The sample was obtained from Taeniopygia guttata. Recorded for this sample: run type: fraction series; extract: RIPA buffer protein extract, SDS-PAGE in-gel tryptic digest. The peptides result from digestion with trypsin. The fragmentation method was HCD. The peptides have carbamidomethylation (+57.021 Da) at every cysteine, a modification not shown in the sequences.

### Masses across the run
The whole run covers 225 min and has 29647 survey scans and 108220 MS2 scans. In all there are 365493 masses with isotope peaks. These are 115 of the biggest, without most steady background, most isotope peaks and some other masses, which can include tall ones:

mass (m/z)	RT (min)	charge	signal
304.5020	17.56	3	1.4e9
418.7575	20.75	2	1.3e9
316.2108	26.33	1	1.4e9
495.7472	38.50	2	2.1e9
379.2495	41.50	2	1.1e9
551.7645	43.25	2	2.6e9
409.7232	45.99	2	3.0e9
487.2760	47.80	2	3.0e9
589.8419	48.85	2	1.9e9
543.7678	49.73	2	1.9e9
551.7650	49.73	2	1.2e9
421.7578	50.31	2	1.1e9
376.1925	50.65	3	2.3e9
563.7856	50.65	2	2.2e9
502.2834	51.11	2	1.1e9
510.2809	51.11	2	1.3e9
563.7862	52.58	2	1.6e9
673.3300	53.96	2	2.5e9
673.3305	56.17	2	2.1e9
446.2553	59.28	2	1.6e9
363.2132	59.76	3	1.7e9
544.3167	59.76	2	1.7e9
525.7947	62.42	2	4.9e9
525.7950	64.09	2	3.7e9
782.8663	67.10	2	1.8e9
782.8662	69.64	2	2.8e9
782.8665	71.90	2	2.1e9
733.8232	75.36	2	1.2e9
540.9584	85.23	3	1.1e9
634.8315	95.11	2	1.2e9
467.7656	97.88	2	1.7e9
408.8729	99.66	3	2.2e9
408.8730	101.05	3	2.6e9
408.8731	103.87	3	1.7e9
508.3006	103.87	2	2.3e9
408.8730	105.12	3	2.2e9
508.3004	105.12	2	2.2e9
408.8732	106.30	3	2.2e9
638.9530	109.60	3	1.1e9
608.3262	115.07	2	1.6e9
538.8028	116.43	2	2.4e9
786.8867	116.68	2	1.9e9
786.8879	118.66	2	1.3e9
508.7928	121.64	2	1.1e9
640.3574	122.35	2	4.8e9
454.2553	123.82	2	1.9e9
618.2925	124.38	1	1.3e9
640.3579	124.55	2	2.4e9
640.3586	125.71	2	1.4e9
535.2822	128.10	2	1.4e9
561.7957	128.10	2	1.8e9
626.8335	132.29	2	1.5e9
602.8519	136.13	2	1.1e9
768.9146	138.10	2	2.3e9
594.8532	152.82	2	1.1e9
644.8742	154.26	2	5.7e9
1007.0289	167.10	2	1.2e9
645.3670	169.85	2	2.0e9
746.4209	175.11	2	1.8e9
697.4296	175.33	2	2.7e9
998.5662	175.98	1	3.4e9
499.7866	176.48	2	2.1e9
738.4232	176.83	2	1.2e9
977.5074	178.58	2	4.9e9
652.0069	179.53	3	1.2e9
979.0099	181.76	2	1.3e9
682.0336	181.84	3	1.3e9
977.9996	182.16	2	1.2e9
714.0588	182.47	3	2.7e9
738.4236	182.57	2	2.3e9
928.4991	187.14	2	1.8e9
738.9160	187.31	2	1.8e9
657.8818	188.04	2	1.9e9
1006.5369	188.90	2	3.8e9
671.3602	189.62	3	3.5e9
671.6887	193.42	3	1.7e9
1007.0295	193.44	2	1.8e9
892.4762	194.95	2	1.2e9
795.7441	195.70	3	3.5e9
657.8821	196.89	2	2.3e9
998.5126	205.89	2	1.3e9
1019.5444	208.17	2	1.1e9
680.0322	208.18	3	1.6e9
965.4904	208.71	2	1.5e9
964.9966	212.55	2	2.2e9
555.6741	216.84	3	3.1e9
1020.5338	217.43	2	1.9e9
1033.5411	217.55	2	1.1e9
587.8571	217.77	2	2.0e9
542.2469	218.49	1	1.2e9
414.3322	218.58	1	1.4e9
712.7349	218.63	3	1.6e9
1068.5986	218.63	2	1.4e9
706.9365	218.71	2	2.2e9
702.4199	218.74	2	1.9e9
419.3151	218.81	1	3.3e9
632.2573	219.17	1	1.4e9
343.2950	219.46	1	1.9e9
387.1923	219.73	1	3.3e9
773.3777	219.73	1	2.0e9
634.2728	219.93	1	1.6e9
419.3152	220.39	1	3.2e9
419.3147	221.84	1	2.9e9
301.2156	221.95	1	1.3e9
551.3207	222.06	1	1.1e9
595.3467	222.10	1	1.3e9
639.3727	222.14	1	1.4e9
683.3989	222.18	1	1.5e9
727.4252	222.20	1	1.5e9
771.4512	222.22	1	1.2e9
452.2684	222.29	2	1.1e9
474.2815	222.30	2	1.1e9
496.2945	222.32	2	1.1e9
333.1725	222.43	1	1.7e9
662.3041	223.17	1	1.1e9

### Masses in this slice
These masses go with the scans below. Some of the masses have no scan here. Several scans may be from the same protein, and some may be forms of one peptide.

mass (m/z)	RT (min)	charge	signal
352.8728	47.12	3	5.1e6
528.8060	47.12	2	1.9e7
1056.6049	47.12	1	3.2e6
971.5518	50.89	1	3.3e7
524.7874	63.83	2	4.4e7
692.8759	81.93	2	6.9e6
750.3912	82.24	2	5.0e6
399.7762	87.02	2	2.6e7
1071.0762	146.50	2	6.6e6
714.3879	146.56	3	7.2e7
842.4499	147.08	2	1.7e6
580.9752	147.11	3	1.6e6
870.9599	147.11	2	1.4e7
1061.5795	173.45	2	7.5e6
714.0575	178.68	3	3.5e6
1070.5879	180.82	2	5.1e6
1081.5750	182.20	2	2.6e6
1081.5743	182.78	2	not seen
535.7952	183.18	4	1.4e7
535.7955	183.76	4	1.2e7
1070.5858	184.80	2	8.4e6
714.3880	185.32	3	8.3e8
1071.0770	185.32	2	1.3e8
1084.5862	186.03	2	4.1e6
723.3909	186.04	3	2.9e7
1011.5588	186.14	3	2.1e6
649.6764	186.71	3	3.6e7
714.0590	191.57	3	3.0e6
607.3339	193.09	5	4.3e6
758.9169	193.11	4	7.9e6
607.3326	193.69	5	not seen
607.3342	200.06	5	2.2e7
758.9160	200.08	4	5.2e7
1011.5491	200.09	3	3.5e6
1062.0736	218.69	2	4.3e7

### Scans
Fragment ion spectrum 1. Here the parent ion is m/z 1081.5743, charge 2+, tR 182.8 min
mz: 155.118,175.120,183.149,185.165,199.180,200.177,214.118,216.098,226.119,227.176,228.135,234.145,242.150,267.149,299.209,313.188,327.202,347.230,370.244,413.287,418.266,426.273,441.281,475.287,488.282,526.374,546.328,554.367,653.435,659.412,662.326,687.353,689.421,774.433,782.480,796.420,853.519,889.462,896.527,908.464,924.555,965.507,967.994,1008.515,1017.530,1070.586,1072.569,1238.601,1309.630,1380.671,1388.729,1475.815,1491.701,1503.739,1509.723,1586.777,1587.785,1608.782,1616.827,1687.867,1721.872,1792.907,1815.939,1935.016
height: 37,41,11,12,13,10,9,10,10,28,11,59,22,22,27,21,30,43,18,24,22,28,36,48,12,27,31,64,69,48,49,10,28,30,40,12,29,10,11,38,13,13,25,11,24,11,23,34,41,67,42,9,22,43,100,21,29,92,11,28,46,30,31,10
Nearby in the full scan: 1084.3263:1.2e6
Peptide: KVAAALVEAANNVDDLAGALSK plus a sodium ion in place of a proton (+21.982 Da), site not determined
Confidence: strong, 90%
Annotated peaks: 1509.723 -> y15, 1608.782 -> y16, 653.435 -> b7, 1380.671 -> y14, 554.367 -> b6, 234.145 -> y2, 475.287 -> y5, 659.412 -> y7, 1721.872 -> y17, 1503.739 -> b15, 347.230 -> y3, 1388.729 -> b14, 1309.630 -> y13, 782.480 -> b8, 908.464 -> b19++, 441.281 -> b5, 1238.601 -> y12, 1815.939 -> b19, 546.328 -> y6, 327.202 -> internal AAAL, 774.433 -> y8, 1792.907 -> y18, 853.519 -> b9, 1687.867 -> b17, 299.209 -> b3, 526.374 -> a6, 967.994 -> y20++, 1017.530 -> y21++, 413.287 -> a5, 1072.569 -> p-H2O++, 242.150 -> internal VAA, 1491.701 -> y15-H2O, 418.266 -> y4, 313.188 -> internal VAAA, 370.244 -> b4, 924.555 -> b10, 1616.827 -> b16, 1008.515 -> b21++, 200.177 -> a2, 214.118 -> internal NV

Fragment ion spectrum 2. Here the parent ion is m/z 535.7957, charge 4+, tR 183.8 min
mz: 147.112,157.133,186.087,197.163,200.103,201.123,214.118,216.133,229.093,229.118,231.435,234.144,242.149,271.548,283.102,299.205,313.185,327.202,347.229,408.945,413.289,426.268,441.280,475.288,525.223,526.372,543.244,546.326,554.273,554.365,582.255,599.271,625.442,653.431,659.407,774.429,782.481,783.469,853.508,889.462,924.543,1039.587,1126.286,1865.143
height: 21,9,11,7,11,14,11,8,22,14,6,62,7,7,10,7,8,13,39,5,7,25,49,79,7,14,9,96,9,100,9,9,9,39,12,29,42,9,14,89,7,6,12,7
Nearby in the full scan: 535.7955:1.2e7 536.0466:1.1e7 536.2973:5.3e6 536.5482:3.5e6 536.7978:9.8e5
Relative to scan 1, the neutral mass is about 21.98 Da lighter. Recurring here: scan 1's b9, b10, y2, y3, y5, y6, y7 and y8.
Peptide: KVAAALVEAANNVDDLAGALSK
Confidence: very strong, 99%
Annotated peaks: 554.365 -> b6, 546.326 -> y6, 889.462 -> y9, 475.288 -> y5, 234.144 -> y2, 441.280 -> b5, 782.481 -> b8, 653.431 -> b7, 347.229 -> y3, 774.429 -> y8, 229.093 -> internal NN, 147.112 -> y1, 201.123 -> y4-NH3++, 853.508 -> b9, 229.118 -> internal VE, 526.372 -> a6, 327.202 -> internal AAAL, 659.407 -> y7, 186.087 -> internal AN, 214.118 -> internal NV, 200.103 -> internal AGA, 625.442 -> a7, 313.185 -> internal VAAA, 216.133 -> y2-H2O, 242.149 -> internal VAA, 924.543 -> b10, 299.205 -> b3, 413.289 -> a5

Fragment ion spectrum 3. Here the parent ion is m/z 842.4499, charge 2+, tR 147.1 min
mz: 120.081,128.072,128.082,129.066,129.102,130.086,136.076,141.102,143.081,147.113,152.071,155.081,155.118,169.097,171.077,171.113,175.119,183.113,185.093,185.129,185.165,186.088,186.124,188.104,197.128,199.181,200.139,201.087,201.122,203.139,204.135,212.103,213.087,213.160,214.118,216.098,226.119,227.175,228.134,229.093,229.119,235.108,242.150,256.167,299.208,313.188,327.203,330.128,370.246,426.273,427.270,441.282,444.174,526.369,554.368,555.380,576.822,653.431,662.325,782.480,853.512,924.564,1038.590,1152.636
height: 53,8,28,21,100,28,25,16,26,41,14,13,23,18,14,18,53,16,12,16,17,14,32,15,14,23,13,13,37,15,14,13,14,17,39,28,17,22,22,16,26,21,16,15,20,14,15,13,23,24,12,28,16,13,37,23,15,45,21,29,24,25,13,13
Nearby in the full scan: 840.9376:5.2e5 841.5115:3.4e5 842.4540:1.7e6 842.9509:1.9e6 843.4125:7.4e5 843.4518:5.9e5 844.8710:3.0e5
Relative to scan 2, this peptide measures about 456.27 Da lighter. Shared peaks include that scan's b3, b5, b6, b7, b8, b9 and b10. Moved by the same mass: scan 2's y7 to 203.139 (y2 here).
Peptide: KVAAALVEAANNVDDLA
Confidence: very strong, 99%
Annotated peaks: 653.431 -> b7, 554.368 -> b6, 782.480 -> b8, 441.282 -> b5, 924.564 -> b10, 853.512 -> b9, 370.246 -> b4, 299.208 -> b3, 185.129 -> y2-H2O, 203.139 -> y2, 576.822 -> b12++, 526.369 -> a6, 1038.590 -> b11, 1152.636 -> b12

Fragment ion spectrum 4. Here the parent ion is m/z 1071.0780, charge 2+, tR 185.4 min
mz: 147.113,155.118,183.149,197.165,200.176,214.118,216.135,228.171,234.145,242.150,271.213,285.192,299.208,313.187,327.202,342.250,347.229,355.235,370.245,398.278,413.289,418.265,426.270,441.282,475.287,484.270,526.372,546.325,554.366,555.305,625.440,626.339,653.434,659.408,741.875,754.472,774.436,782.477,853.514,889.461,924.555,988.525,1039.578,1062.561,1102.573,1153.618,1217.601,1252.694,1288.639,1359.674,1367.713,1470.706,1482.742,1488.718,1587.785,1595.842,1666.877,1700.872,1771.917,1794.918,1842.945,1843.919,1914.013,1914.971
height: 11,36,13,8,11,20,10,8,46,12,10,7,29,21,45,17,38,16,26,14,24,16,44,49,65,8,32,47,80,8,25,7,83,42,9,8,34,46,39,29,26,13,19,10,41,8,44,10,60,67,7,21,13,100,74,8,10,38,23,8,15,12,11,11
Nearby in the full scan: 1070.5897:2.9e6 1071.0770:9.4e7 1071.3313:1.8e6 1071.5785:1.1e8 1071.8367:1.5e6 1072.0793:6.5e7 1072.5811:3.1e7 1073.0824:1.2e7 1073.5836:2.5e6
Against scan 2, this peptide measures about 0.99 Da heavier. Shared peaks include that scan's y1, y2, y3, y5, y6, y7, y8 and y9.
Peptide: KVAAALVEAAN[Deamidated]NVDDLAGALSK
Confidence: very strong, 99%
Annotated peaks: 1488.718 -> y15, 653.434 -> b7, 554.366 -> b6, 1587.785 -> y16, 1359.674 -> y14, 475.287 -> y5, 1288.639 -> y13, 441.282 -> b5, 546.325 -> y6, 782.477 -> b8, 234.145 -> y2, 327.202 -> internal AAAL, 1217.601 -> y12, 659.408 -> y7, 1102.573 -> y11, 853.514 -> b9, 1700.872 -> y17, 347.229 -> y3, 774.436 -> y8, 526.372 -> a6, 889.461 -> y9, 299.208 -> b3, 370.245 -> b4, 924.555 -> b10, 625.440 -> a7, 413.289 -> a5, 1771.917 -> y18, 313.187 -> internal VAAA, 1470.706 -> y15-H2O, 214.118 -> internal NV, 1039.578 -> b11, 342.250 -> a4, 418.265 -> y4, 355.235 -> internal AALV, 1842.945 -> y19, 1482.742 -> b15, 988.525 -> y10, 242.150 -> internal VAA, 200.176 -> a2, 147.113 -> y1, 1252.694 -> b13, 216.135 -> y2-H2O, 271.213 -> a3, 1666.877 -> b17, 1062.561 -> p-NH3++, 741.875 -> b15++, 1153.618 -> b12, 228.171 -> b2, 1794.918 -> b19, 1367.713 -> b14

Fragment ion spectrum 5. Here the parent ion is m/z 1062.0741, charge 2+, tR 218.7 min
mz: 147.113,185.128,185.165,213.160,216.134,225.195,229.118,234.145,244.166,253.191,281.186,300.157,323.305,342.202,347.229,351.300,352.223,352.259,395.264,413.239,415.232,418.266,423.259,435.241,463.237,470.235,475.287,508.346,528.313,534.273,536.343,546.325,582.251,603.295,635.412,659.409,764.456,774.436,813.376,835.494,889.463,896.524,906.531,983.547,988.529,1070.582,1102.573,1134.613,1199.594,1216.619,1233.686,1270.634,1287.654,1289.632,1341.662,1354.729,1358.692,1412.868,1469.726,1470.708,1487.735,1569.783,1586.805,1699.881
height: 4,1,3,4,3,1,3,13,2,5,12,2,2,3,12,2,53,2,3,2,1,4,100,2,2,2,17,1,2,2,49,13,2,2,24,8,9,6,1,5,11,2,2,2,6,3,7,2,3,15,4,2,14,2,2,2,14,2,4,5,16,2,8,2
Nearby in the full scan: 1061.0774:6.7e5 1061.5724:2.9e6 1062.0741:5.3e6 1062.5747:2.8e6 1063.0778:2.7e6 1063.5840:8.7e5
Peptide: no peptide assigned

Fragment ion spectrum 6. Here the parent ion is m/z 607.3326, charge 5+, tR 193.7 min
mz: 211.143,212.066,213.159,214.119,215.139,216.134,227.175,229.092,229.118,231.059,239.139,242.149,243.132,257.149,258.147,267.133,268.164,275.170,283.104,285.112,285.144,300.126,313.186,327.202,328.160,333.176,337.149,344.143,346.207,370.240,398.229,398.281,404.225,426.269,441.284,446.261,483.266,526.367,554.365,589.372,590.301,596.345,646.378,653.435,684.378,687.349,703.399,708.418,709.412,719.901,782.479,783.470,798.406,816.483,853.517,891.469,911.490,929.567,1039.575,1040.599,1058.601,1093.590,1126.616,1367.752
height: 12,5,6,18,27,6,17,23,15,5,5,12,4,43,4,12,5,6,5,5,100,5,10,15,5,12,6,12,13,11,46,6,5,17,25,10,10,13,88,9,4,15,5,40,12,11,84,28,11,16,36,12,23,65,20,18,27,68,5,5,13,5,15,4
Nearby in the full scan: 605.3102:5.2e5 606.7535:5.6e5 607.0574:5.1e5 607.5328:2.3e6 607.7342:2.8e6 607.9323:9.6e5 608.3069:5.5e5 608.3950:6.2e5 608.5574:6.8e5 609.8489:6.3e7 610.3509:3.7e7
Relative to scan 2, the neutral mass is about 892.47 Da heavier. Recurring here: that scan's b5, b6, b7, b8 and b9. Moved by the same mass: scan 2's y1 to 1039.575 (y9 here), y2 to 1126.616 (y10 here), y5 to 1367.752 (y13 here).
Peptide: KVAAALVEAANNVDDLAGALSKLSDLHAQK
Confidence: very strong, 99%
Annotated peaks: 554.365 -> b6, 653.435 -> b7, 782.479 -> b8, 911.490 -> y8, 441.284 -> b5, 798.406 -> y7, 853.517 -> b9, 214.119 -> internal AAA, 891.469 -> y17++, 719.901 -> y14++, 596.345 -> y5, 1126.616 -> y10, 327.202 -> internal AAAL, 526.367 -> a6, 346.207 -> y3, 242.149 -> internal VAA, 684.378 -> y13++, 344.143 -> internal DDL, 211.143 -> b2-NH3, 370.240 -> b4, 313.186 -> internal VAAA, 483.266 -> y4, 275.170 -> y2, 328.160 -> internal NNV, 1039.575 -> y9, 300.126 -> internal ANN, 258.147 -> y2-NH3, 1367.752 -> y13

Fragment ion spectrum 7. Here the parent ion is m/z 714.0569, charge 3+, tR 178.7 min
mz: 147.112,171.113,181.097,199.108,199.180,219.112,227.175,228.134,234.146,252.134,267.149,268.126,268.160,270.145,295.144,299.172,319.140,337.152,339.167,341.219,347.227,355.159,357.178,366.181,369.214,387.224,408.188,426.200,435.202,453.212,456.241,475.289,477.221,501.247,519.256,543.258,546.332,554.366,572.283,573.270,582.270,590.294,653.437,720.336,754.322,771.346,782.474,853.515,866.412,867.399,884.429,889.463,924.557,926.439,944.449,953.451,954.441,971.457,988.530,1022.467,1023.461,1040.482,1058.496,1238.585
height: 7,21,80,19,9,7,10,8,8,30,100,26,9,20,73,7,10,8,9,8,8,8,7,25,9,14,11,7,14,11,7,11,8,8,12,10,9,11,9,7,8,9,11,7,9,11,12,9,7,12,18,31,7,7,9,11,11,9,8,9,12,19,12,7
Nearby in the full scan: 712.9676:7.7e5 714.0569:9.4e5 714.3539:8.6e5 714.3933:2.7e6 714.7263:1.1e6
Same neutral mass as scan 2, at another charge, but 5 min earlier. The peaks in common include that scan's b9, b10, y1, y2, y3, y5, y6 and y9.
Peptide: KVAAALVEAANNVDDLAGALSK
Confidence: strong, 90%
Annotated peaks: 889.463 -> y9, 782.474 -> b8, 653.437 -> b7, 475.289 -> y5, 554.366 -> b6, 546.332 -> y6, 853.515 -> b9, 234.146 -> y2, 988.530 -> y10, 347.227 -> y3, 924.557 -> b10, 147.112 -> y1

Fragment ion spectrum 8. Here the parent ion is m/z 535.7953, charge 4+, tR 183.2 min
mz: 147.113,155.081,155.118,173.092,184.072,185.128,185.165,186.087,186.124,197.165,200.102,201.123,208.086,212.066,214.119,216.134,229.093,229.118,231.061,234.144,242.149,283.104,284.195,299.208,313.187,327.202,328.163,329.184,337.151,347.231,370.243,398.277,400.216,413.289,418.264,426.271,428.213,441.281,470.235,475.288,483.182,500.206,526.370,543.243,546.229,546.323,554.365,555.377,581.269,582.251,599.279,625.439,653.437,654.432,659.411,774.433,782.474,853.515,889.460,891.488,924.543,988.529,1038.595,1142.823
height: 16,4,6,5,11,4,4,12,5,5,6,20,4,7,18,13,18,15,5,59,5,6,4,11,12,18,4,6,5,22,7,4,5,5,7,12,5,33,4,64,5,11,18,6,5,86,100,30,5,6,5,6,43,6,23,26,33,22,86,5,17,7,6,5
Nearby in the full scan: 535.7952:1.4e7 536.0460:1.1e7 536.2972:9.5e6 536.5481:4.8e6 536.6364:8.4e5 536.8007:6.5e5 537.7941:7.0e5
Same precursor as scan 2. Recurring here: that scan's y1, y2, y3, y5, y6, y7, y8 and y9.
Peptide: KVAAALVEAANNVDDLAGALSK
Confidence: very strong, 99%
Annotated peaks: 554.365 -> b6, 889.460 -> y9, 546.323 -> y6, 475.288 -> y5, 234.144 -> y2, 653.437 -> b7, 441.281 -> b5, 782.474 -> b8, 774.433 -> y8, 659.411 -> y7, 347.231 -> y3, 853.515 -> b9, 201.123 -> y4-NH3++, 526.370 -> a6, 327.202 -> internal AAAL, 229.093 -> internal NN, 214.119 -> internal NV, 924.543 -> b10, 147.113 -> y1, 229.118 -> internal VE, 216.134 -> y2-H2O, 313.187 -> internal VAAA, 186.087 -> internal AN, 299.208 -> b3, 418.264 -> y4, 988.529 -> y10, 370.243 -> b4, 1038.595 -> b11, 329.184 -> internal GALS, 625.439 -> a7, 200.102 -> internal AGA, 186.124 -> internal NV-CO, 231.061 -> internal DD, 242.149 -> internal VAA, 413.289 -> a5, 185.128 -> internal AL, 328.163 -> internal NNV, 284.195 -> internal ALV

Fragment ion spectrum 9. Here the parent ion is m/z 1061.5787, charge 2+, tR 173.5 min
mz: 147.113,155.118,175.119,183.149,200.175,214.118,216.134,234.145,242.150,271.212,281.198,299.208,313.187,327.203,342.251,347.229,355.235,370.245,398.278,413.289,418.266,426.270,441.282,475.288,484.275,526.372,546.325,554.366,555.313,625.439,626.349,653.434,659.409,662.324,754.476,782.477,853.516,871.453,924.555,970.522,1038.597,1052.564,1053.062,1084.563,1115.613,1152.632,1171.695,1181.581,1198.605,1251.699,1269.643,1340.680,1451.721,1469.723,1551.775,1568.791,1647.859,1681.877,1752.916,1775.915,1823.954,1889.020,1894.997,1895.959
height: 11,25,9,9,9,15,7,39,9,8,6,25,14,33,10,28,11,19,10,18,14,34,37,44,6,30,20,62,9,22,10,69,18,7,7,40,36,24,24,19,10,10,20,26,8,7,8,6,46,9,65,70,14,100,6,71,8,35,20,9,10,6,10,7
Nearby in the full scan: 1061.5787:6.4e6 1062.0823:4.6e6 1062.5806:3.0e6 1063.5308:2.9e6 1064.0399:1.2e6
Compared with scan 7, this peptide measures about 18.01 Da lighter. Recurring here: that scan's b8, b9, b10, y1, y2, y3, y5 and y6. Moved by the same mass: that scan's y9 to 871.453, y10 to 970.522.
Peptide: KVAAALVEAANNVD[Dehydrated]DLAGALSK
Confidence: weak, 50%
Next best: KVAAALVEAANNVDD[Dehydrated]LAGALSK - weak, 40%
Annotated peaks, assuming the first: 1469.723 -> y15, 1568.791 -> y16, 1340.680 -> y14, 653.434 -> b7, 1269.643 -> y13, 554.366 -> b6, 1198.605 -> y12, 475.288 -> y5, 782.477 -> b8, 234.145 -> y2, 441.282 -> b5, 853.516 -> b9, 1681.877 -> y17, 327.203 -> internal AAAL, 526.372 -> a6, 347.229 -> y3, 1084.563 -> y11, 299.208 -> b3, 924.555 -> b10, 871.453 -> y9, 625.439 -> a7, 1053.062 -> p-NH3++, 546.325 -> y6, 1752.916 -> y18, 970.522 -> y10, 370.245 -> b4, 413.289 -> a5, 659.409 -> y7, 214.118 -> internal NV, 313.187 -> internal VAAA, 418.266 -> y4, 1451.721 -> y15-H2O, 147.113 -> y1, 355.235 -> internal AALV, 342.251 -> a4, 1052.564 -> p-H2O++, 1038.597 -> b11, 1894.997 -> y20, 1823.954 -> y19, 242.150 -> internal VAA, 200.175 -> a2, 1775.915 -> b19, 1251.699 -> b13, 271.212 -> a3, 1647.859 -> b17, 1152.632 -> b12, 662.324 -> y14-NH3++, 216.134 -> y2-H2O, 1889.020 -> b20, 1181.581 -> y12-NH3, 1551.775 -> y16-NH3, 281.198 -> b3-H2O

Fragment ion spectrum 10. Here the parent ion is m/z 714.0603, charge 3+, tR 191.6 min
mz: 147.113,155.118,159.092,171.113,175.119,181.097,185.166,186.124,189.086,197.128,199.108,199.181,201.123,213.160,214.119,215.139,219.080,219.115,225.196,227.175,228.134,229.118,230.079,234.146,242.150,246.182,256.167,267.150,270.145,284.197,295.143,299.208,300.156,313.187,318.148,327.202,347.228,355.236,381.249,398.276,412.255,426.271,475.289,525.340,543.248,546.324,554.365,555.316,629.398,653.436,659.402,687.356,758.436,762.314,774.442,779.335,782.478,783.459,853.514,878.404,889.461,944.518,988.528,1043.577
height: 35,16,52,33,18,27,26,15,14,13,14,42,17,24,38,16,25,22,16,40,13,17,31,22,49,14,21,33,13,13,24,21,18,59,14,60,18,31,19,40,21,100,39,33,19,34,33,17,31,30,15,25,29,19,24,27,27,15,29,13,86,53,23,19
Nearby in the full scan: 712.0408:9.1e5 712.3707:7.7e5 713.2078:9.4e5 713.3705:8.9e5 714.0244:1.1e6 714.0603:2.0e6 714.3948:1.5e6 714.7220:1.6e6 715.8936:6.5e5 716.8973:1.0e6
Same neutral mass as scan 2, at another charge, but 8 min later. The peaks in common include scan 2's y1, y2, y3, y5, y6, y7, y8 and y9.
Peptide: KVAAALVEAANNVDDLAGALSK
Confidence: very strong, 99%
Annotated peaks: 889.461 -> y9, 327.202 -> internal AAAL, 313.187 -> internal VAAA, 242.150 -> internal VAA, 475.289 -> y5, 214.119 -> internal AAA, 147.113 -> y1, 546.324 -> y6, 554.365 -> b6, 355.236 -> internal AALV, 653.436 -> b7, 853.514 -> b9, 782.478 -> b8, 774.442 -> y8, 988.528 -> y10, 234.146 -> y2, 299.208 -> b3, 256.167 -> internal AAL, 347.228 -> y3, 300.156 -> internal VEA, 201.123 -> y4-NH3++, 659.402 -> y7, 284.197 -> internal ALV

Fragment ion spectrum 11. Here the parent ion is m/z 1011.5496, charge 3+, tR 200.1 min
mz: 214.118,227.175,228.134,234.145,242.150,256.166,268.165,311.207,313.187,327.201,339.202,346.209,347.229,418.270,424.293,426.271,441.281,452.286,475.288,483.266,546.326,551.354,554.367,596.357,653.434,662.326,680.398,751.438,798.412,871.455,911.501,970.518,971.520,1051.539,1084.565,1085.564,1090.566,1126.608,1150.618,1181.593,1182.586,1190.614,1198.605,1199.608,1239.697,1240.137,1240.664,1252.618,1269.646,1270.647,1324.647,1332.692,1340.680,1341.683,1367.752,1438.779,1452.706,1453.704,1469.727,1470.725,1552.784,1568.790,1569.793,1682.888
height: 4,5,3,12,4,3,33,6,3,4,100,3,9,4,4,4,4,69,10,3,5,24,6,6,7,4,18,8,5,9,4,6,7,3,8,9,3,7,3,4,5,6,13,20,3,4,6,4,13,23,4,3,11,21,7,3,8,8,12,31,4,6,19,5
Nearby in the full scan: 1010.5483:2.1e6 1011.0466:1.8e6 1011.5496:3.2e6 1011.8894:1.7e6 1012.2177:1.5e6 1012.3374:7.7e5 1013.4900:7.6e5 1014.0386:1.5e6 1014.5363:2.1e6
Same neutral mass as scan 6, at another charge, but 6 min later. Recurring here: that scan's b7, y3, y4, y5, y7, y8, y10 and y13.
Peptide: KVAAALVEAANNVDDLAGALSKLSDLHAQK
Confidence: strong, 90%
Annotated peaks: 653.434 -> b7, 1126.608 -> y10, 1367.752 -> y13, 596.357 -> y5, 554.367 -> b6, 1190.614 -> y23++, 798.412 -> y7, 1181.593 -> y23-H2O++, 911.501 -> y8, 441.281 -> b5, 1240.137 -> y24++, 1438.779 -> y14, 1090.566 -> y21++, 483.266 -> y4, 1239.697 -> y11, 346.209 -> y3

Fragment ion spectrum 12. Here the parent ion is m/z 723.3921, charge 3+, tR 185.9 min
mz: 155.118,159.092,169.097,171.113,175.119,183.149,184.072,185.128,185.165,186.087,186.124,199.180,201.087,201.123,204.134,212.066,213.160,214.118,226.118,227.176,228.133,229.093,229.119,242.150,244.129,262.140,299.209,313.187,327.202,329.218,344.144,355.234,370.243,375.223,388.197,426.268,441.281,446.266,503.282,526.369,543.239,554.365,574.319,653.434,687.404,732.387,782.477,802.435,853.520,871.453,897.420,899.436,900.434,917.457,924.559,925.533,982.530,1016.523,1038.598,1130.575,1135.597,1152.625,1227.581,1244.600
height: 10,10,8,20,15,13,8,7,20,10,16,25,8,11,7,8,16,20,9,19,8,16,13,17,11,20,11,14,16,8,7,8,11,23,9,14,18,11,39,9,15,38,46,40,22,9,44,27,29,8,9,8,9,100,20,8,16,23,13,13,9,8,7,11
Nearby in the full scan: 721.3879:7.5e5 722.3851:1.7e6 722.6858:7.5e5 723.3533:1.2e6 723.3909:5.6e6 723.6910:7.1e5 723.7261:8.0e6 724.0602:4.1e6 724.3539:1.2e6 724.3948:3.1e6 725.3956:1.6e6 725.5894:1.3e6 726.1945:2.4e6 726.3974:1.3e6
Compared with scan 10, the neutral mass is about 28.00 Da heavier. The peaks in common include scan 10's b3, b6, b7, b8 and b9. Shifted by that mass: that scan's y2 to 262.140, y3 to 375.223, y5 to 503.282, y6 to 574.319, y7 to 687.404.
Peptide: KVAAALVEAANNVDDLAGALS[Formyl]K
Confidence: strong, 90%
Annotated peaks: 917.457 -> y9, 574.319 -> y6, 782.477 -> b8, 653.434 -> b7, 503.282 -> y5, 554.365 -> b6, 853.520 -> b9, 802.435 -> y8, 1016.523 -> y10, 375.223 -> y3, 687.404 -> y7, 171.113 -> internal VA, 185.165 -> internal LV-CO, 214.118 -> internal NV, 924.559 -> b10, 262.140 -> y2, 441.281 -> b5, 242.150 -> internal VAA, 213.160 -> internal LV, 186.124 -> internal NV-CO, 229.093 -> internal NN, 327.202 -> internal AAAL, 313.187 -> internal VAAA, 1038.598 -> b11, 1130.575 -> y11, 229.119 -> internal VE, 201.123 -> internal VE-CO, 299.209 -> b3, 446.266 -> y4, 244.129 -> y2-H2O, 370.243 -> b4, 1244.600 -> y12, 186.087 -> internal AN, 900.434 -> y9-NH3, 732.387 -> b15-H2O++, 1135.597 -> b12-NH3, 526.369 -> a6, 355.234 -> internal AALV, 1152.625 -> b12, 201.087 -> internal EA, 899.436 -> y9-H2O, 1227.581 -> y12-NH3, 185.128 -> internal AL, 344.144 -> internal DDL

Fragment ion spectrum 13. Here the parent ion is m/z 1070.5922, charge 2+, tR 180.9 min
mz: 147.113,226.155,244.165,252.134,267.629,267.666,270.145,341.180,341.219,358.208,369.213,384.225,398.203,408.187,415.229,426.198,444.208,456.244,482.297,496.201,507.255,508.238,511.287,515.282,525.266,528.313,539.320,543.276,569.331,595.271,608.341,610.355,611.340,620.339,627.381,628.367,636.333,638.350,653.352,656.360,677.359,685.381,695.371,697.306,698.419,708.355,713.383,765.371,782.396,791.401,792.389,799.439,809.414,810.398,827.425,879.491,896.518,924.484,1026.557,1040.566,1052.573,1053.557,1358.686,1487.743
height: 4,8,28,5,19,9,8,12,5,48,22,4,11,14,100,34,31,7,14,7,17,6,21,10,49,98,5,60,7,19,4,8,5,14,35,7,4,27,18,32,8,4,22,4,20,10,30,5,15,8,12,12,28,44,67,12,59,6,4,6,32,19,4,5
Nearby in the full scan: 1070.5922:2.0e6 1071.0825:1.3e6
Against scan 4, the neutral mass is about 0.97 Da lighter. The peaks in common include scan 4's y1. Moved by the same mass: scan 4's y14 to 1358.686, y15 to 1487.743.
Peptide: KVAAALVEAANNVDDLAGALSK
Confidence: weak, 60%
Next best: VAVARERPPEGLPTQSLYR with an M+1 precursor - very weak, 15%
Annotated peaks, assuming the first: 528.313 -> y6-H2O, 543.276 -> y11-NH3++, 511.287 -> b11-NH3++, 1487.743 -> y15, 1358.686 -> y14, 147.113 -> y1

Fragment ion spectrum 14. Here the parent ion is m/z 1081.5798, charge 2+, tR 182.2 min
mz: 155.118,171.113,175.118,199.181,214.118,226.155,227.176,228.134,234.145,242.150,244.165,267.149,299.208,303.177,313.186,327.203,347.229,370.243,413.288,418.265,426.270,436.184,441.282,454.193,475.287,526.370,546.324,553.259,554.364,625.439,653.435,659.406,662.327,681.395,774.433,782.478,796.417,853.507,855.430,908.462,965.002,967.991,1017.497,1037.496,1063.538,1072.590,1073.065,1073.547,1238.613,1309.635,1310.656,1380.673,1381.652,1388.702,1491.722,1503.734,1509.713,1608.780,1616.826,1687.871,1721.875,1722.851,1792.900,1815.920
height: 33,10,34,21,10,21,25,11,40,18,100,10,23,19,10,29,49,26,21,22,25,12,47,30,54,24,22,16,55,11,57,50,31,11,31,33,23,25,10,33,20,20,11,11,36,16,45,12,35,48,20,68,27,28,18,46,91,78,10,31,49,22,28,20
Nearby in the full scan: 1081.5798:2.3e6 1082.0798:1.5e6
Same precursor as scan 1. The peaks in common include that scan's y8, y13, y14, y15, y16, y17, y18 and y20++.
Peptide: KVAAALVEAANNVDDLAGALSK and a sodium ion in place of a proton (+21.982 Da), position not fixed by the fragments
Confidence: strong, 90%
Annotated peaks: 1509.713 -> y15, 1608.780 -> y16, 1380.673 -> y14, 653.435 -> b7, 554.364 -> b6, 475.287 -> y5, 659.406 -> y7, 347.229 -> y3, 1721.875 -> y17, 1309.635 -> y13, 441.282 -> b5, 1503.734 -> b15, 1073.065 -> p-NH3++, 234.145 -> y2, 782.478 -> b8, 908.462 -> b19++, 774.433 -> y8, 1687.871 -> b17, 327.203 -> internal AAAL, 1792.900 -> y18, 1388.702 -> b14, 370.243 -> b4, 853.507 -> b9, 526.370 -> a6, 299.208 -> b3, 546.324 -> y6, 418.265 -> y4, 413.288 -> a5, 965.002 -> b20++, 967.991 -> y20++, 1815.920 -> b19, 242.150 -> internal VAA, 625.439 -> a7, 171.113 -> internal VA, 313.186 -> internal VAAA, 214.118 -> internal NV, 1616.826 -> b16

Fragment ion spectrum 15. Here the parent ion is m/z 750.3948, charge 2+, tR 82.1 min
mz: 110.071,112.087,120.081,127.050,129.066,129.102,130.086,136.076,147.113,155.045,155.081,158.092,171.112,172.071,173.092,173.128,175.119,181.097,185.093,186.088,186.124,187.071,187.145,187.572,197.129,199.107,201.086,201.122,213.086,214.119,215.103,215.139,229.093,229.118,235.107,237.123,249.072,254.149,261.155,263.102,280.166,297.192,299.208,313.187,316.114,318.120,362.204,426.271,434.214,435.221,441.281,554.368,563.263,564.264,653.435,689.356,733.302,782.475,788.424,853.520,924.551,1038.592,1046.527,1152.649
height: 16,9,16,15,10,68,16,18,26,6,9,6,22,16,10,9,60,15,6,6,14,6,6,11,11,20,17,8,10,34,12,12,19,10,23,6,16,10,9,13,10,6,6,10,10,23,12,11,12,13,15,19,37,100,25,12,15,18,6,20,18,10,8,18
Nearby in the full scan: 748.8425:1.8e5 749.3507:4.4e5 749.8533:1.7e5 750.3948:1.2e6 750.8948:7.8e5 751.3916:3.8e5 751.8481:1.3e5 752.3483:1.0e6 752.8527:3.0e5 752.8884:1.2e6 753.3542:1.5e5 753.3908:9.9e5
Relative to scan 3, this peptide measures about 184.11 Da lighter. Shared peaks include scan 3's b5, b6, b7, b8, b9, b10, b11 and b12.
Peptide: KVAAALVEAANNVDD
Confidence: strong, 90%
Annotated peaks: 653.435 -> b7, 853.520 -> b9, 554.368 -> b6, 1152.649 -> b12, 782.475 -> b8, 924.551 -> b10, 249.072 -> y2, 441.281 -> b5, 1038.592 -> b11, 299.208 -> b3

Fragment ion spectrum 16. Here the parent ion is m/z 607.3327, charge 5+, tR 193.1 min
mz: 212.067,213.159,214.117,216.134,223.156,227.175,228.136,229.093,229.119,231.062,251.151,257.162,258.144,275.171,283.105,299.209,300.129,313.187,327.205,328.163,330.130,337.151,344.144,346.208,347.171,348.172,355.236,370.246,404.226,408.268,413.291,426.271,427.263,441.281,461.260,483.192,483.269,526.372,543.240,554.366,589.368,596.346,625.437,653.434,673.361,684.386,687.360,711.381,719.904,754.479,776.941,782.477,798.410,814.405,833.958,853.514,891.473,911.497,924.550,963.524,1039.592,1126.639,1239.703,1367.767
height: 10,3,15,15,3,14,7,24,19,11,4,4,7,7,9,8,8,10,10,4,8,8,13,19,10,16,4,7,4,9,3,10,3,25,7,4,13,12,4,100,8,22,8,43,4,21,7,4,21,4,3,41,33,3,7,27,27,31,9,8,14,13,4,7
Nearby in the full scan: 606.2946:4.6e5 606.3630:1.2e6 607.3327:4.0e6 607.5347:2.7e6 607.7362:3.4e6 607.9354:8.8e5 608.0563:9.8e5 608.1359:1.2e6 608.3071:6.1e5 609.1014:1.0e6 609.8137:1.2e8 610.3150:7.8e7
Same neutral mass as scan 11, at another charge, but 7 min earlier. Recurring here: that scan's b7, y3, y4, y5, y7, y8, y11 and y13.
Peptide: KVAAALVEAANNVDDLAGALSKLSDLHAQK
Confidence: very strong, 99%
Annotated peaks: 554.366 -> b6, 653.434 -> b7, 782.477 -> b8, 798.410 -> y7, 911.497 -> y8, 853.514 -> b9, 891.473 -> y17++, 441.281 -> b5, 229.093 -> internal NN, 596.346 -> y5, 719.904 -> y14++, 684.386 -> y13++, 346.208 -> y3, 229.119 -> internal VE, 214.117 -> internal NV, 216.134 -> internal SK, 1039.592 -> y9, 344.144 -> internal DDL, 483.269 -> y4, 526.372 -> a6, 231.062 -> internal DD, 313.187 -> internal VAAA, 327.205 -> internal AAAL, 924.550 -> b10, 625.437 -> a7, 330.130 -> internal VDD, 299.209 -> b3, 300.129 -> internal ANN, 833.958 -> y16++, 1367.767 -> y13, 275.171 -> y2, 370.246 -> b4, 258.144 -> y2-NH3, 711.381 -> y6, 355.236 -> internal AALV, 251.151 -> internal LH, 1239.703 -> y11, 754.479 -> a8, 257.162 -> y2-H2O, 328.163 -> internal NNV, 213.159 -> internal LV, 223.156 -> internal LH-CO, 427.263 -> b9++

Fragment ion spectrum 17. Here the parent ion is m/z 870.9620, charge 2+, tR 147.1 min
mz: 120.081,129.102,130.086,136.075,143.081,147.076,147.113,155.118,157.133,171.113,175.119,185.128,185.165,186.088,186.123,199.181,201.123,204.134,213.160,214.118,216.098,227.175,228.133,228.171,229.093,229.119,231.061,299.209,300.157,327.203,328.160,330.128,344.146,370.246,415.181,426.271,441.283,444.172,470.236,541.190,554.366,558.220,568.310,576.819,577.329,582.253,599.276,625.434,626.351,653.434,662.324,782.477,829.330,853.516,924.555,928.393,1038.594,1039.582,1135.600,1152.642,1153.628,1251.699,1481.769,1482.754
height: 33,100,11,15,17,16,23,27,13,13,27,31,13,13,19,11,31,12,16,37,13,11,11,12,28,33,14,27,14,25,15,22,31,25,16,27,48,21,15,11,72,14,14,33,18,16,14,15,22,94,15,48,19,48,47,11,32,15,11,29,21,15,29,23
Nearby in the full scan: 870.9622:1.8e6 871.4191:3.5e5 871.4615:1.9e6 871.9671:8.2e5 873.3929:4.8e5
Against scan 3, this peptide measures about 57.02 Da heavier. Shared peaks include that scan's b6, b7, b8, b9, b10, b11, b12 and b12++.
Peptide: KVAAALVEAANNVDDLAG
Confidence: very strong, 99%
Annotated peaks: 653.434 -> b7, 554.366 -> b6, 853.516 -> b9, 782.477 -> b8, 441.283 -> b5, 924.555 -> b10, 214.118 -> internal AAA, 576.819 -> b12++, 1038.594 -> b11, 344.146 -> internal DDL, 1152.642 -> b12, 1481.769 -> b15, 299.209 -> b3, 327.203 -> internal AAAL, 370.246 -> b4, 330.128 -> internal VDD, 626.351 -> b13++, 444.172 -> internal NVDD, 147.076 -> y2, 415.181 -> internal DDLA, 1251.699 -> b13, 328.160 -> internal NNV, 568.310 -> b12-NH3++, 300.157 -> internal VEA, 228.171 -> b2, 1135.600 -> b12-NH3

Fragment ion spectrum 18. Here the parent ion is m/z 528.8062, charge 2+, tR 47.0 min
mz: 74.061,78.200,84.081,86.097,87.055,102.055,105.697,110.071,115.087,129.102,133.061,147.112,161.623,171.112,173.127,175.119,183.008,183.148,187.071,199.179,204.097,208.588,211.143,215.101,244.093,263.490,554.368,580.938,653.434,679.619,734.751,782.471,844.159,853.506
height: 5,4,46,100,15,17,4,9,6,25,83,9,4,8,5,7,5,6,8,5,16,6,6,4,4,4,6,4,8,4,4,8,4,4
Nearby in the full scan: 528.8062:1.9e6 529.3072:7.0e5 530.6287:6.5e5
Compared with scan 15, the neutral mass is about 443.18 Da lighter. Recurring here: that scan's b6, b7, b8 and b9.
Peptide: KVAAALVEAAN
Confidence: very strong, 99%
Annotated peaks: 86.097 -> imm(L/I), 133.061 -> y1, 84.081 -> imm(K-NH3), 102.055 -> imm(E), 204.097 -> y2, 87.055 -> imm(N), 187.071 -> y2-NH3, 653.434 -> b7, 171.112 -> internal VA, 782.471 -> b8, 554.368 -> b6, 211.143 -> b2-NH3, 853.506 -> b9

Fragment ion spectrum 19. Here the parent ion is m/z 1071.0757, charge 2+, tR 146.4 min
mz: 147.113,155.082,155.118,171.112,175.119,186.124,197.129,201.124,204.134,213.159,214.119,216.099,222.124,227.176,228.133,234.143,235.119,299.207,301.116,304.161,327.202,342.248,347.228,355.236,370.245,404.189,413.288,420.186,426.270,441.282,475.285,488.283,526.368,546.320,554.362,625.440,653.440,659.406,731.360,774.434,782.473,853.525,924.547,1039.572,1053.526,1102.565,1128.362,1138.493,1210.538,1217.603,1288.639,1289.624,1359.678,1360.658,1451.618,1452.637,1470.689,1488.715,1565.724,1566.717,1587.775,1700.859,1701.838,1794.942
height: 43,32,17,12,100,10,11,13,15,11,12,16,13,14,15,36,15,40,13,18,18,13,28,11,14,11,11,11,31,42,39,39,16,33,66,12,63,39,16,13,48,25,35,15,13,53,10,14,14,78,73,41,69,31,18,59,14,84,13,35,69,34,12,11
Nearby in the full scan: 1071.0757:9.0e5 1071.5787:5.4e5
The same precursor as scan 4, but 39 min earlier. Recurring here: that scan's y8, y11, y12, y13, y14, y15, y16 and y17.
Peptide: KVAAALVEAAN[Deamidated]NVDDLAGALSK
Confidence: very strong, 99%
Annotated peaks: 1488.715 -> y15, 1217.603 -> y12, 1288.639 -> y13, 1587.775 -> y16, 1359.678 -> y14, 554.362 -> b6, 653.440 -> b7, 1102.565 -> y11, 782.473 -> b8, 147.113 -> y1, 441.282 -> b5, 299.207 -> b3, 659.406 -> y7, 475.285 -> y5, 234.143 -> y2, 924.547 -> b10, 1700.859 -> y17, 546.320 -> y6, 347.228 -> y3, 853.525 -> b9, 327.202 -> internal AAAL, 526.368 -> a6, 1039.572 -> b11, 370.245 -> b4, 1470.689 -> y15-H2O, 301.116 -> internal AN[Deamidated]N, 774.434 -> y8, 342.248 -> a4, 201.124 -> internal LS, 625.440 -> a7, 171.112 -> internal VA, 214.119 -> internal NV, 413.288 -> a5, 1794.942 -> b19, 213.159 -> internal LV, 186.124 -> internal NV-CO

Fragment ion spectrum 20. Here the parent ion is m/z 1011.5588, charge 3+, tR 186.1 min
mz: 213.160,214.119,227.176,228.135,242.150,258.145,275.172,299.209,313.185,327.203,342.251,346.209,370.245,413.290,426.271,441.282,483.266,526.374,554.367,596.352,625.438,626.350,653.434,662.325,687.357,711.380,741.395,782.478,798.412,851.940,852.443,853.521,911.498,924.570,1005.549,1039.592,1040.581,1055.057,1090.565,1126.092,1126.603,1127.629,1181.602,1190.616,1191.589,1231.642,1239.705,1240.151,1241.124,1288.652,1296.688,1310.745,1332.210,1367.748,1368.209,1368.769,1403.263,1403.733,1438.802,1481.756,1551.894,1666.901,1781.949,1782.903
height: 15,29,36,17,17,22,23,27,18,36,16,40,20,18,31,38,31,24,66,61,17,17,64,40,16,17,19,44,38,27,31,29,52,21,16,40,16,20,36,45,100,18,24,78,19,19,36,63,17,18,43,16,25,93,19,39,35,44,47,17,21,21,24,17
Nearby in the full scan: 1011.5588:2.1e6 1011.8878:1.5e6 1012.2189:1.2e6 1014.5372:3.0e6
Same neutral mass as scan 16, in a different charge state, but 7 min earlier. The peaks in common include that scan's y4, y5, y6, y7, y8, y9, y11 and y13.
Peptide: KVAAALVEAANNVDDLAGALSKLSDLHAQK
Confidence: strong, 90%
Annotated peaks: 1126.603 -> y22++ 13C, 1367.748 -> y13, 1190.616 -> y23++, 554.367 -> b6, 653.434 -> b7, 1240.151 -> y24++, 596.352 -> y5, 911.498 -> y8, 1438.802 -> y14, 1126.092 -> y22++, 782.478 -> b8, 1296.688 -> y25++, 346.209 -> y3, 1039.592 -> y9, 441.282 -> b5, 798.412 -> y7, 1239.705 -> y11, 327.203 -> internal AAAL, 1090.565 -> y21++, 1403.263 -> y28++, 483.266 -> y4, 853.521 -> b9, 214.119 -> internal NV, 299.209 -> b3, 1332.210 -> y26++, 1781.949 -> y17, 1181.602 -> y23-H2O++, 526.374 -> a6, 275.172 -> y2, 258.145 -> y2-NH3, 1666.901 -> y16, 1551.894 -> y15, 1055.057 -> y20++, 370.245 -> b4, 741.395 -> b15++, 1231.642 -> y24-NH3++, 413.290 -> a5, 313.185 -> internal VAAA, 242.150 -> internal VAA, 625.438 -> a7, 626.350 -> b13++, 1481.756 -> b15, 711.380 -> y6, 1310.745 -> y12, 1005.549 -> p-H2O+++, 342.251 -> a4, 213.160 -> internal LV

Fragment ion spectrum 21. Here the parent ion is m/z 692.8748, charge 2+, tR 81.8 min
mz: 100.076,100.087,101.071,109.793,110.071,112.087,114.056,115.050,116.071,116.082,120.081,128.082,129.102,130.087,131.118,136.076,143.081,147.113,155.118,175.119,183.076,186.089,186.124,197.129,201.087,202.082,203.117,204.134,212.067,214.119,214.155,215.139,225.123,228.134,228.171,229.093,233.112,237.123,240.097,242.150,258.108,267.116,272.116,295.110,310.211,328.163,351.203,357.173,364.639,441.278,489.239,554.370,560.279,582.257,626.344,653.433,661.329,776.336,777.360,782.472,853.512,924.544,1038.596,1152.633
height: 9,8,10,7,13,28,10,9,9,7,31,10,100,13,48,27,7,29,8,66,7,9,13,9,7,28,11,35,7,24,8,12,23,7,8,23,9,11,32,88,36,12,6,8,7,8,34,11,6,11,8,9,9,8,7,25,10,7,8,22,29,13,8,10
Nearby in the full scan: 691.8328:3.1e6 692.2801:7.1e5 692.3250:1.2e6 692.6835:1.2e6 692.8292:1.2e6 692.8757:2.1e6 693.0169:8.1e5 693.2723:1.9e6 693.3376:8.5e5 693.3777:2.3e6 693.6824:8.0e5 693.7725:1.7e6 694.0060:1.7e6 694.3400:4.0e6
Relative to scan 15, the neutral mass is about 115.04 Da lighter. The peaks in common include that scan's b5, b6, b7, b8, b9, b10, b11 and b12.
Peptide: KVAAALVEAANNVD
Confidence: strong, 90%
Annotated peaks: 853.512 -> b9, 653.433 -> b7, 782.472 -> b8, 924.544 -> b10, 441.278 -> b5, 1152.633 -> b12, 554.370 -> b6, 233.112 -> y2, 1038.596 -> b11, 228.171 -> b2, 626.344 -> b13++

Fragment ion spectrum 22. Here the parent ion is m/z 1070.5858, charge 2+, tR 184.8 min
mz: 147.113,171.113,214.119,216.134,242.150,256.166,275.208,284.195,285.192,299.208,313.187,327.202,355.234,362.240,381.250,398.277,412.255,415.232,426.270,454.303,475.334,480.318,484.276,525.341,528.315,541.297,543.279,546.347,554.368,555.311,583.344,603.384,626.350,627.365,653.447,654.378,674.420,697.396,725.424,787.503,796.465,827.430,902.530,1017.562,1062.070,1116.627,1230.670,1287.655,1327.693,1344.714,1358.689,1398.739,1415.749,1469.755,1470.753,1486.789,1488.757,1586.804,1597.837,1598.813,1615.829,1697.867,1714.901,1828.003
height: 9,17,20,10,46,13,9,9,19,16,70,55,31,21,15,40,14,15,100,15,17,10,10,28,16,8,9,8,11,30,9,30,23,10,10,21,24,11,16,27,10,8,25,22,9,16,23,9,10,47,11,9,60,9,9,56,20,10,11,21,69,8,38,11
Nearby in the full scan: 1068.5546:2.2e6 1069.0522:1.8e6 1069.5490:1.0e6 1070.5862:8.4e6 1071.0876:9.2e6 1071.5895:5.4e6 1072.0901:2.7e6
Peptide: not identified

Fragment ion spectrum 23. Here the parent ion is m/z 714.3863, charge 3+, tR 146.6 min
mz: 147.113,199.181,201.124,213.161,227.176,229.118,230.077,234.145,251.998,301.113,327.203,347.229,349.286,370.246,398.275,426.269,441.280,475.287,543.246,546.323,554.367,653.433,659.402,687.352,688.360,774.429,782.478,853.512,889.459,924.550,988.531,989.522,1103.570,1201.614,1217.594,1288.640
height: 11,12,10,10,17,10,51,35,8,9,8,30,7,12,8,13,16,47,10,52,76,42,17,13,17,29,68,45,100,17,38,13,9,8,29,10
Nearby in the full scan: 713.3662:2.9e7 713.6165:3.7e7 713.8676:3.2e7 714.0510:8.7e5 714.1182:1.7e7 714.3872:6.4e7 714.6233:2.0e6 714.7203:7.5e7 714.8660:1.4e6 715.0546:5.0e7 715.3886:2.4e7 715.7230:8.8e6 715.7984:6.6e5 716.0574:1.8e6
The same neutral mass as scan 19, in a different charge state and at about the same time. A modification may sit on another residue here, which would move the fragments between the two sites. Recurring here: scan 19's y2, y3, y5, y6, y7, y8, y12 and y13.
Peptide: KVAAALVEAANN[Deamidated]VDDLAGALSK
Confidence: moderate, 75%
Next best: KVAAALVEAAN[Deamidated]NVDDLAGALSK - very weak, 20%
Annotated peaks, assuming the first: 889.459 -> y9, 554.367 -> b6, 782.478 -> b8, 546.323 -> y6, 230.077 -> internal NN[Deamidated], 475.287 -> y5, 853.512 -> b9, 653.433 -> b7, 988.531 -> y10, 234.145 -> y2, 347.229 -> y3, 774.429 -> y8, 1217.594 -> y12, 924.550 -> b10, 659.402 -> y7, 441.280 -> b5, 989.522 -> b21-NH3++, 370.246 -> b4, 147.113 -> y1, 229.118 -> internal VE, 213.161 -> internal LV, 1288.640 -> y13, 201.124 -> y4-NH3++, 301.113 -> internal ANN[Deamidated], 1103.570 -> y11, 327.203 -> internal AAAL

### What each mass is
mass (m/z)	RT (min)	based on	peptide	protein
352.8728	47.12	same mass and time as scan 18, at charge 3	KVAAALVEAAN	HBAA (or a close relative)
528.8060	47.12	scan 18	KVAAALVEAAN	HBAA (or a close relative)
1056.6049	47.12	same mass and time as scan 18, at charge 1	KVAAALVEAAN	HBAA (or a close relative)
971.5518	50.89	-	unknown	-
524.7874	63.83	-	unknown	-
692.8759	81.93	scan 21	KVAAALVEAANNVD	HBAA (or a close relative)
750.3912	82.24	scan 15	KVAAALVEAANNVDD	HBAA (or a close relative)
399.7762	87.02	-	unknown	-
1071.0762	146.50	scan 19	KVAAALVEAAN[Deamidated]NVDDLAGALSK	HBAA (or a close relative)
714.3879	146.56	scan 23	KVAAALVEAANN[Deamidated]VDDLAGALSK (site uncertain)	HBAA (or a close relative)
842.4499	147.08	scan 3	KVAAALVEAANNVDDLA	HBAA (or a close relative)
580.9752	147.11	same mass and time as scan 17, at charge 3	KVAAALVEAANNVDDLAG	HBAA (or a close relative)
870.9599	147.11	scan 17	KVAAALVEAANNVDDLAG	HBAA (or a close relative)
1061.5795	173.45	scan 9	KVAAALVEAANNVD[Dehydrated]DLAGALSK (site uncertain)	HBAA (or a close relative)
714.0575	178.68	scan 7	KVAAALVEAANNVDDLAGALSK	HBAA (or a close relative)
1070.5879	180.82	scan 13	KVAAALVEAANNVDDLAGALSK (uncertain)	HBAA (or a close relative), if the peptide is right
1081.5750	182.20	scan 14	KVAAALVEAANNVDDLAGALSK + a sodium ion in place of a proton (+21.982 Da) (site open)	HBAA (or a close relative)
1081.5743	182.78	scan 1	KVAAALVEAANNVDDLAGALSK with a sodium ion in place of a proton (+21.982 Da); the site is not settled	HBAA (or a close relative)
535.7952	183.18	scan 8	KVAAALVEAANNVDDLAGALSK	HBAA (or a close relative)
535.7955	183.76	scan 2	KVAAALVEAANNVDDLAGALSK	HBAA (or a close relative)
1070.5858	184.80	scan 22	unknown	-
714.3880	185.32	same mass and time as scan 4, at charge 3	KVAAALVEAAN[Deamidated]NVDDLAGALSK	HBAA (or a close relative)
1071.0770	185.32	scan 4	KVAAALVEAAN[Deamidated]NVDDLAGALSK	HBAA (or a close relative)
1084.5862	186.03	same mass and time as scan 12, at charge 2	KVAAALVEAANNVDDLAGALS[Formyl]K	HBAA (or a close relative)
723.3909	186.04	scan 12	KVAAALVEAANNVDDLAGALS[Formyl]K	HBAA (or a close relative)
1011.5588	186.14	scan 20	KVAAALVEAANNVDDLAGALSKLSDLHAQK	HBAA (or a close relative)
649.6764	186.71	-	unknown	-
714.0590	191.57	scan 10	KVAAALVEAANNVDDLAGALSK	HBAA (or a close relative)
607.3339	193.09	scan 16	KVAAALVEAANNVDDLAGALSKLSDLHAQK	HBAA (or a close relative)
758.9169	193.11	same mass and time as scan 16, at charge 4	KVAAALVEAANNVDDLAGALSKLSDLHAQK	HBAA (or a close relative)
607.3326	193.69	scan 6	KVAAALVEAANNVDDLAGALSKLSDLHAQK	HBAA (or a close relative)
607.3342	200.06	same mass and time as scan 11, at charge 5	KVAAALVEAANNVDDLAGALSKLSDLHAQK	HBAA (or a close relative)
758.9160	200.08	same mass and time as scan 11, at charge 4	KVAAALVEAANNVDDLAGALSKLSDLHAQK	HBAA (or a close relative)
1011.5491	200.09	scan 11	KVAAALVEAANNVDDLAGALSKLSDLHAQK	HBAA (or a close relative)
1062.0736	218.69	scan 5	unknown	-

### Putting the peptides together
- Scans 1, 2, 3, 4, 6, 7, 8, 9, 10, 11, 12, 14, 15, 16, 17, 18, 19, 20, 21 and 23: 7 peptides of Hemoglobin alpha, subunit A (HBAA, B5G3P7). These scans cover residues 62-91 of its 142 residues. Scan 13 may belong here too.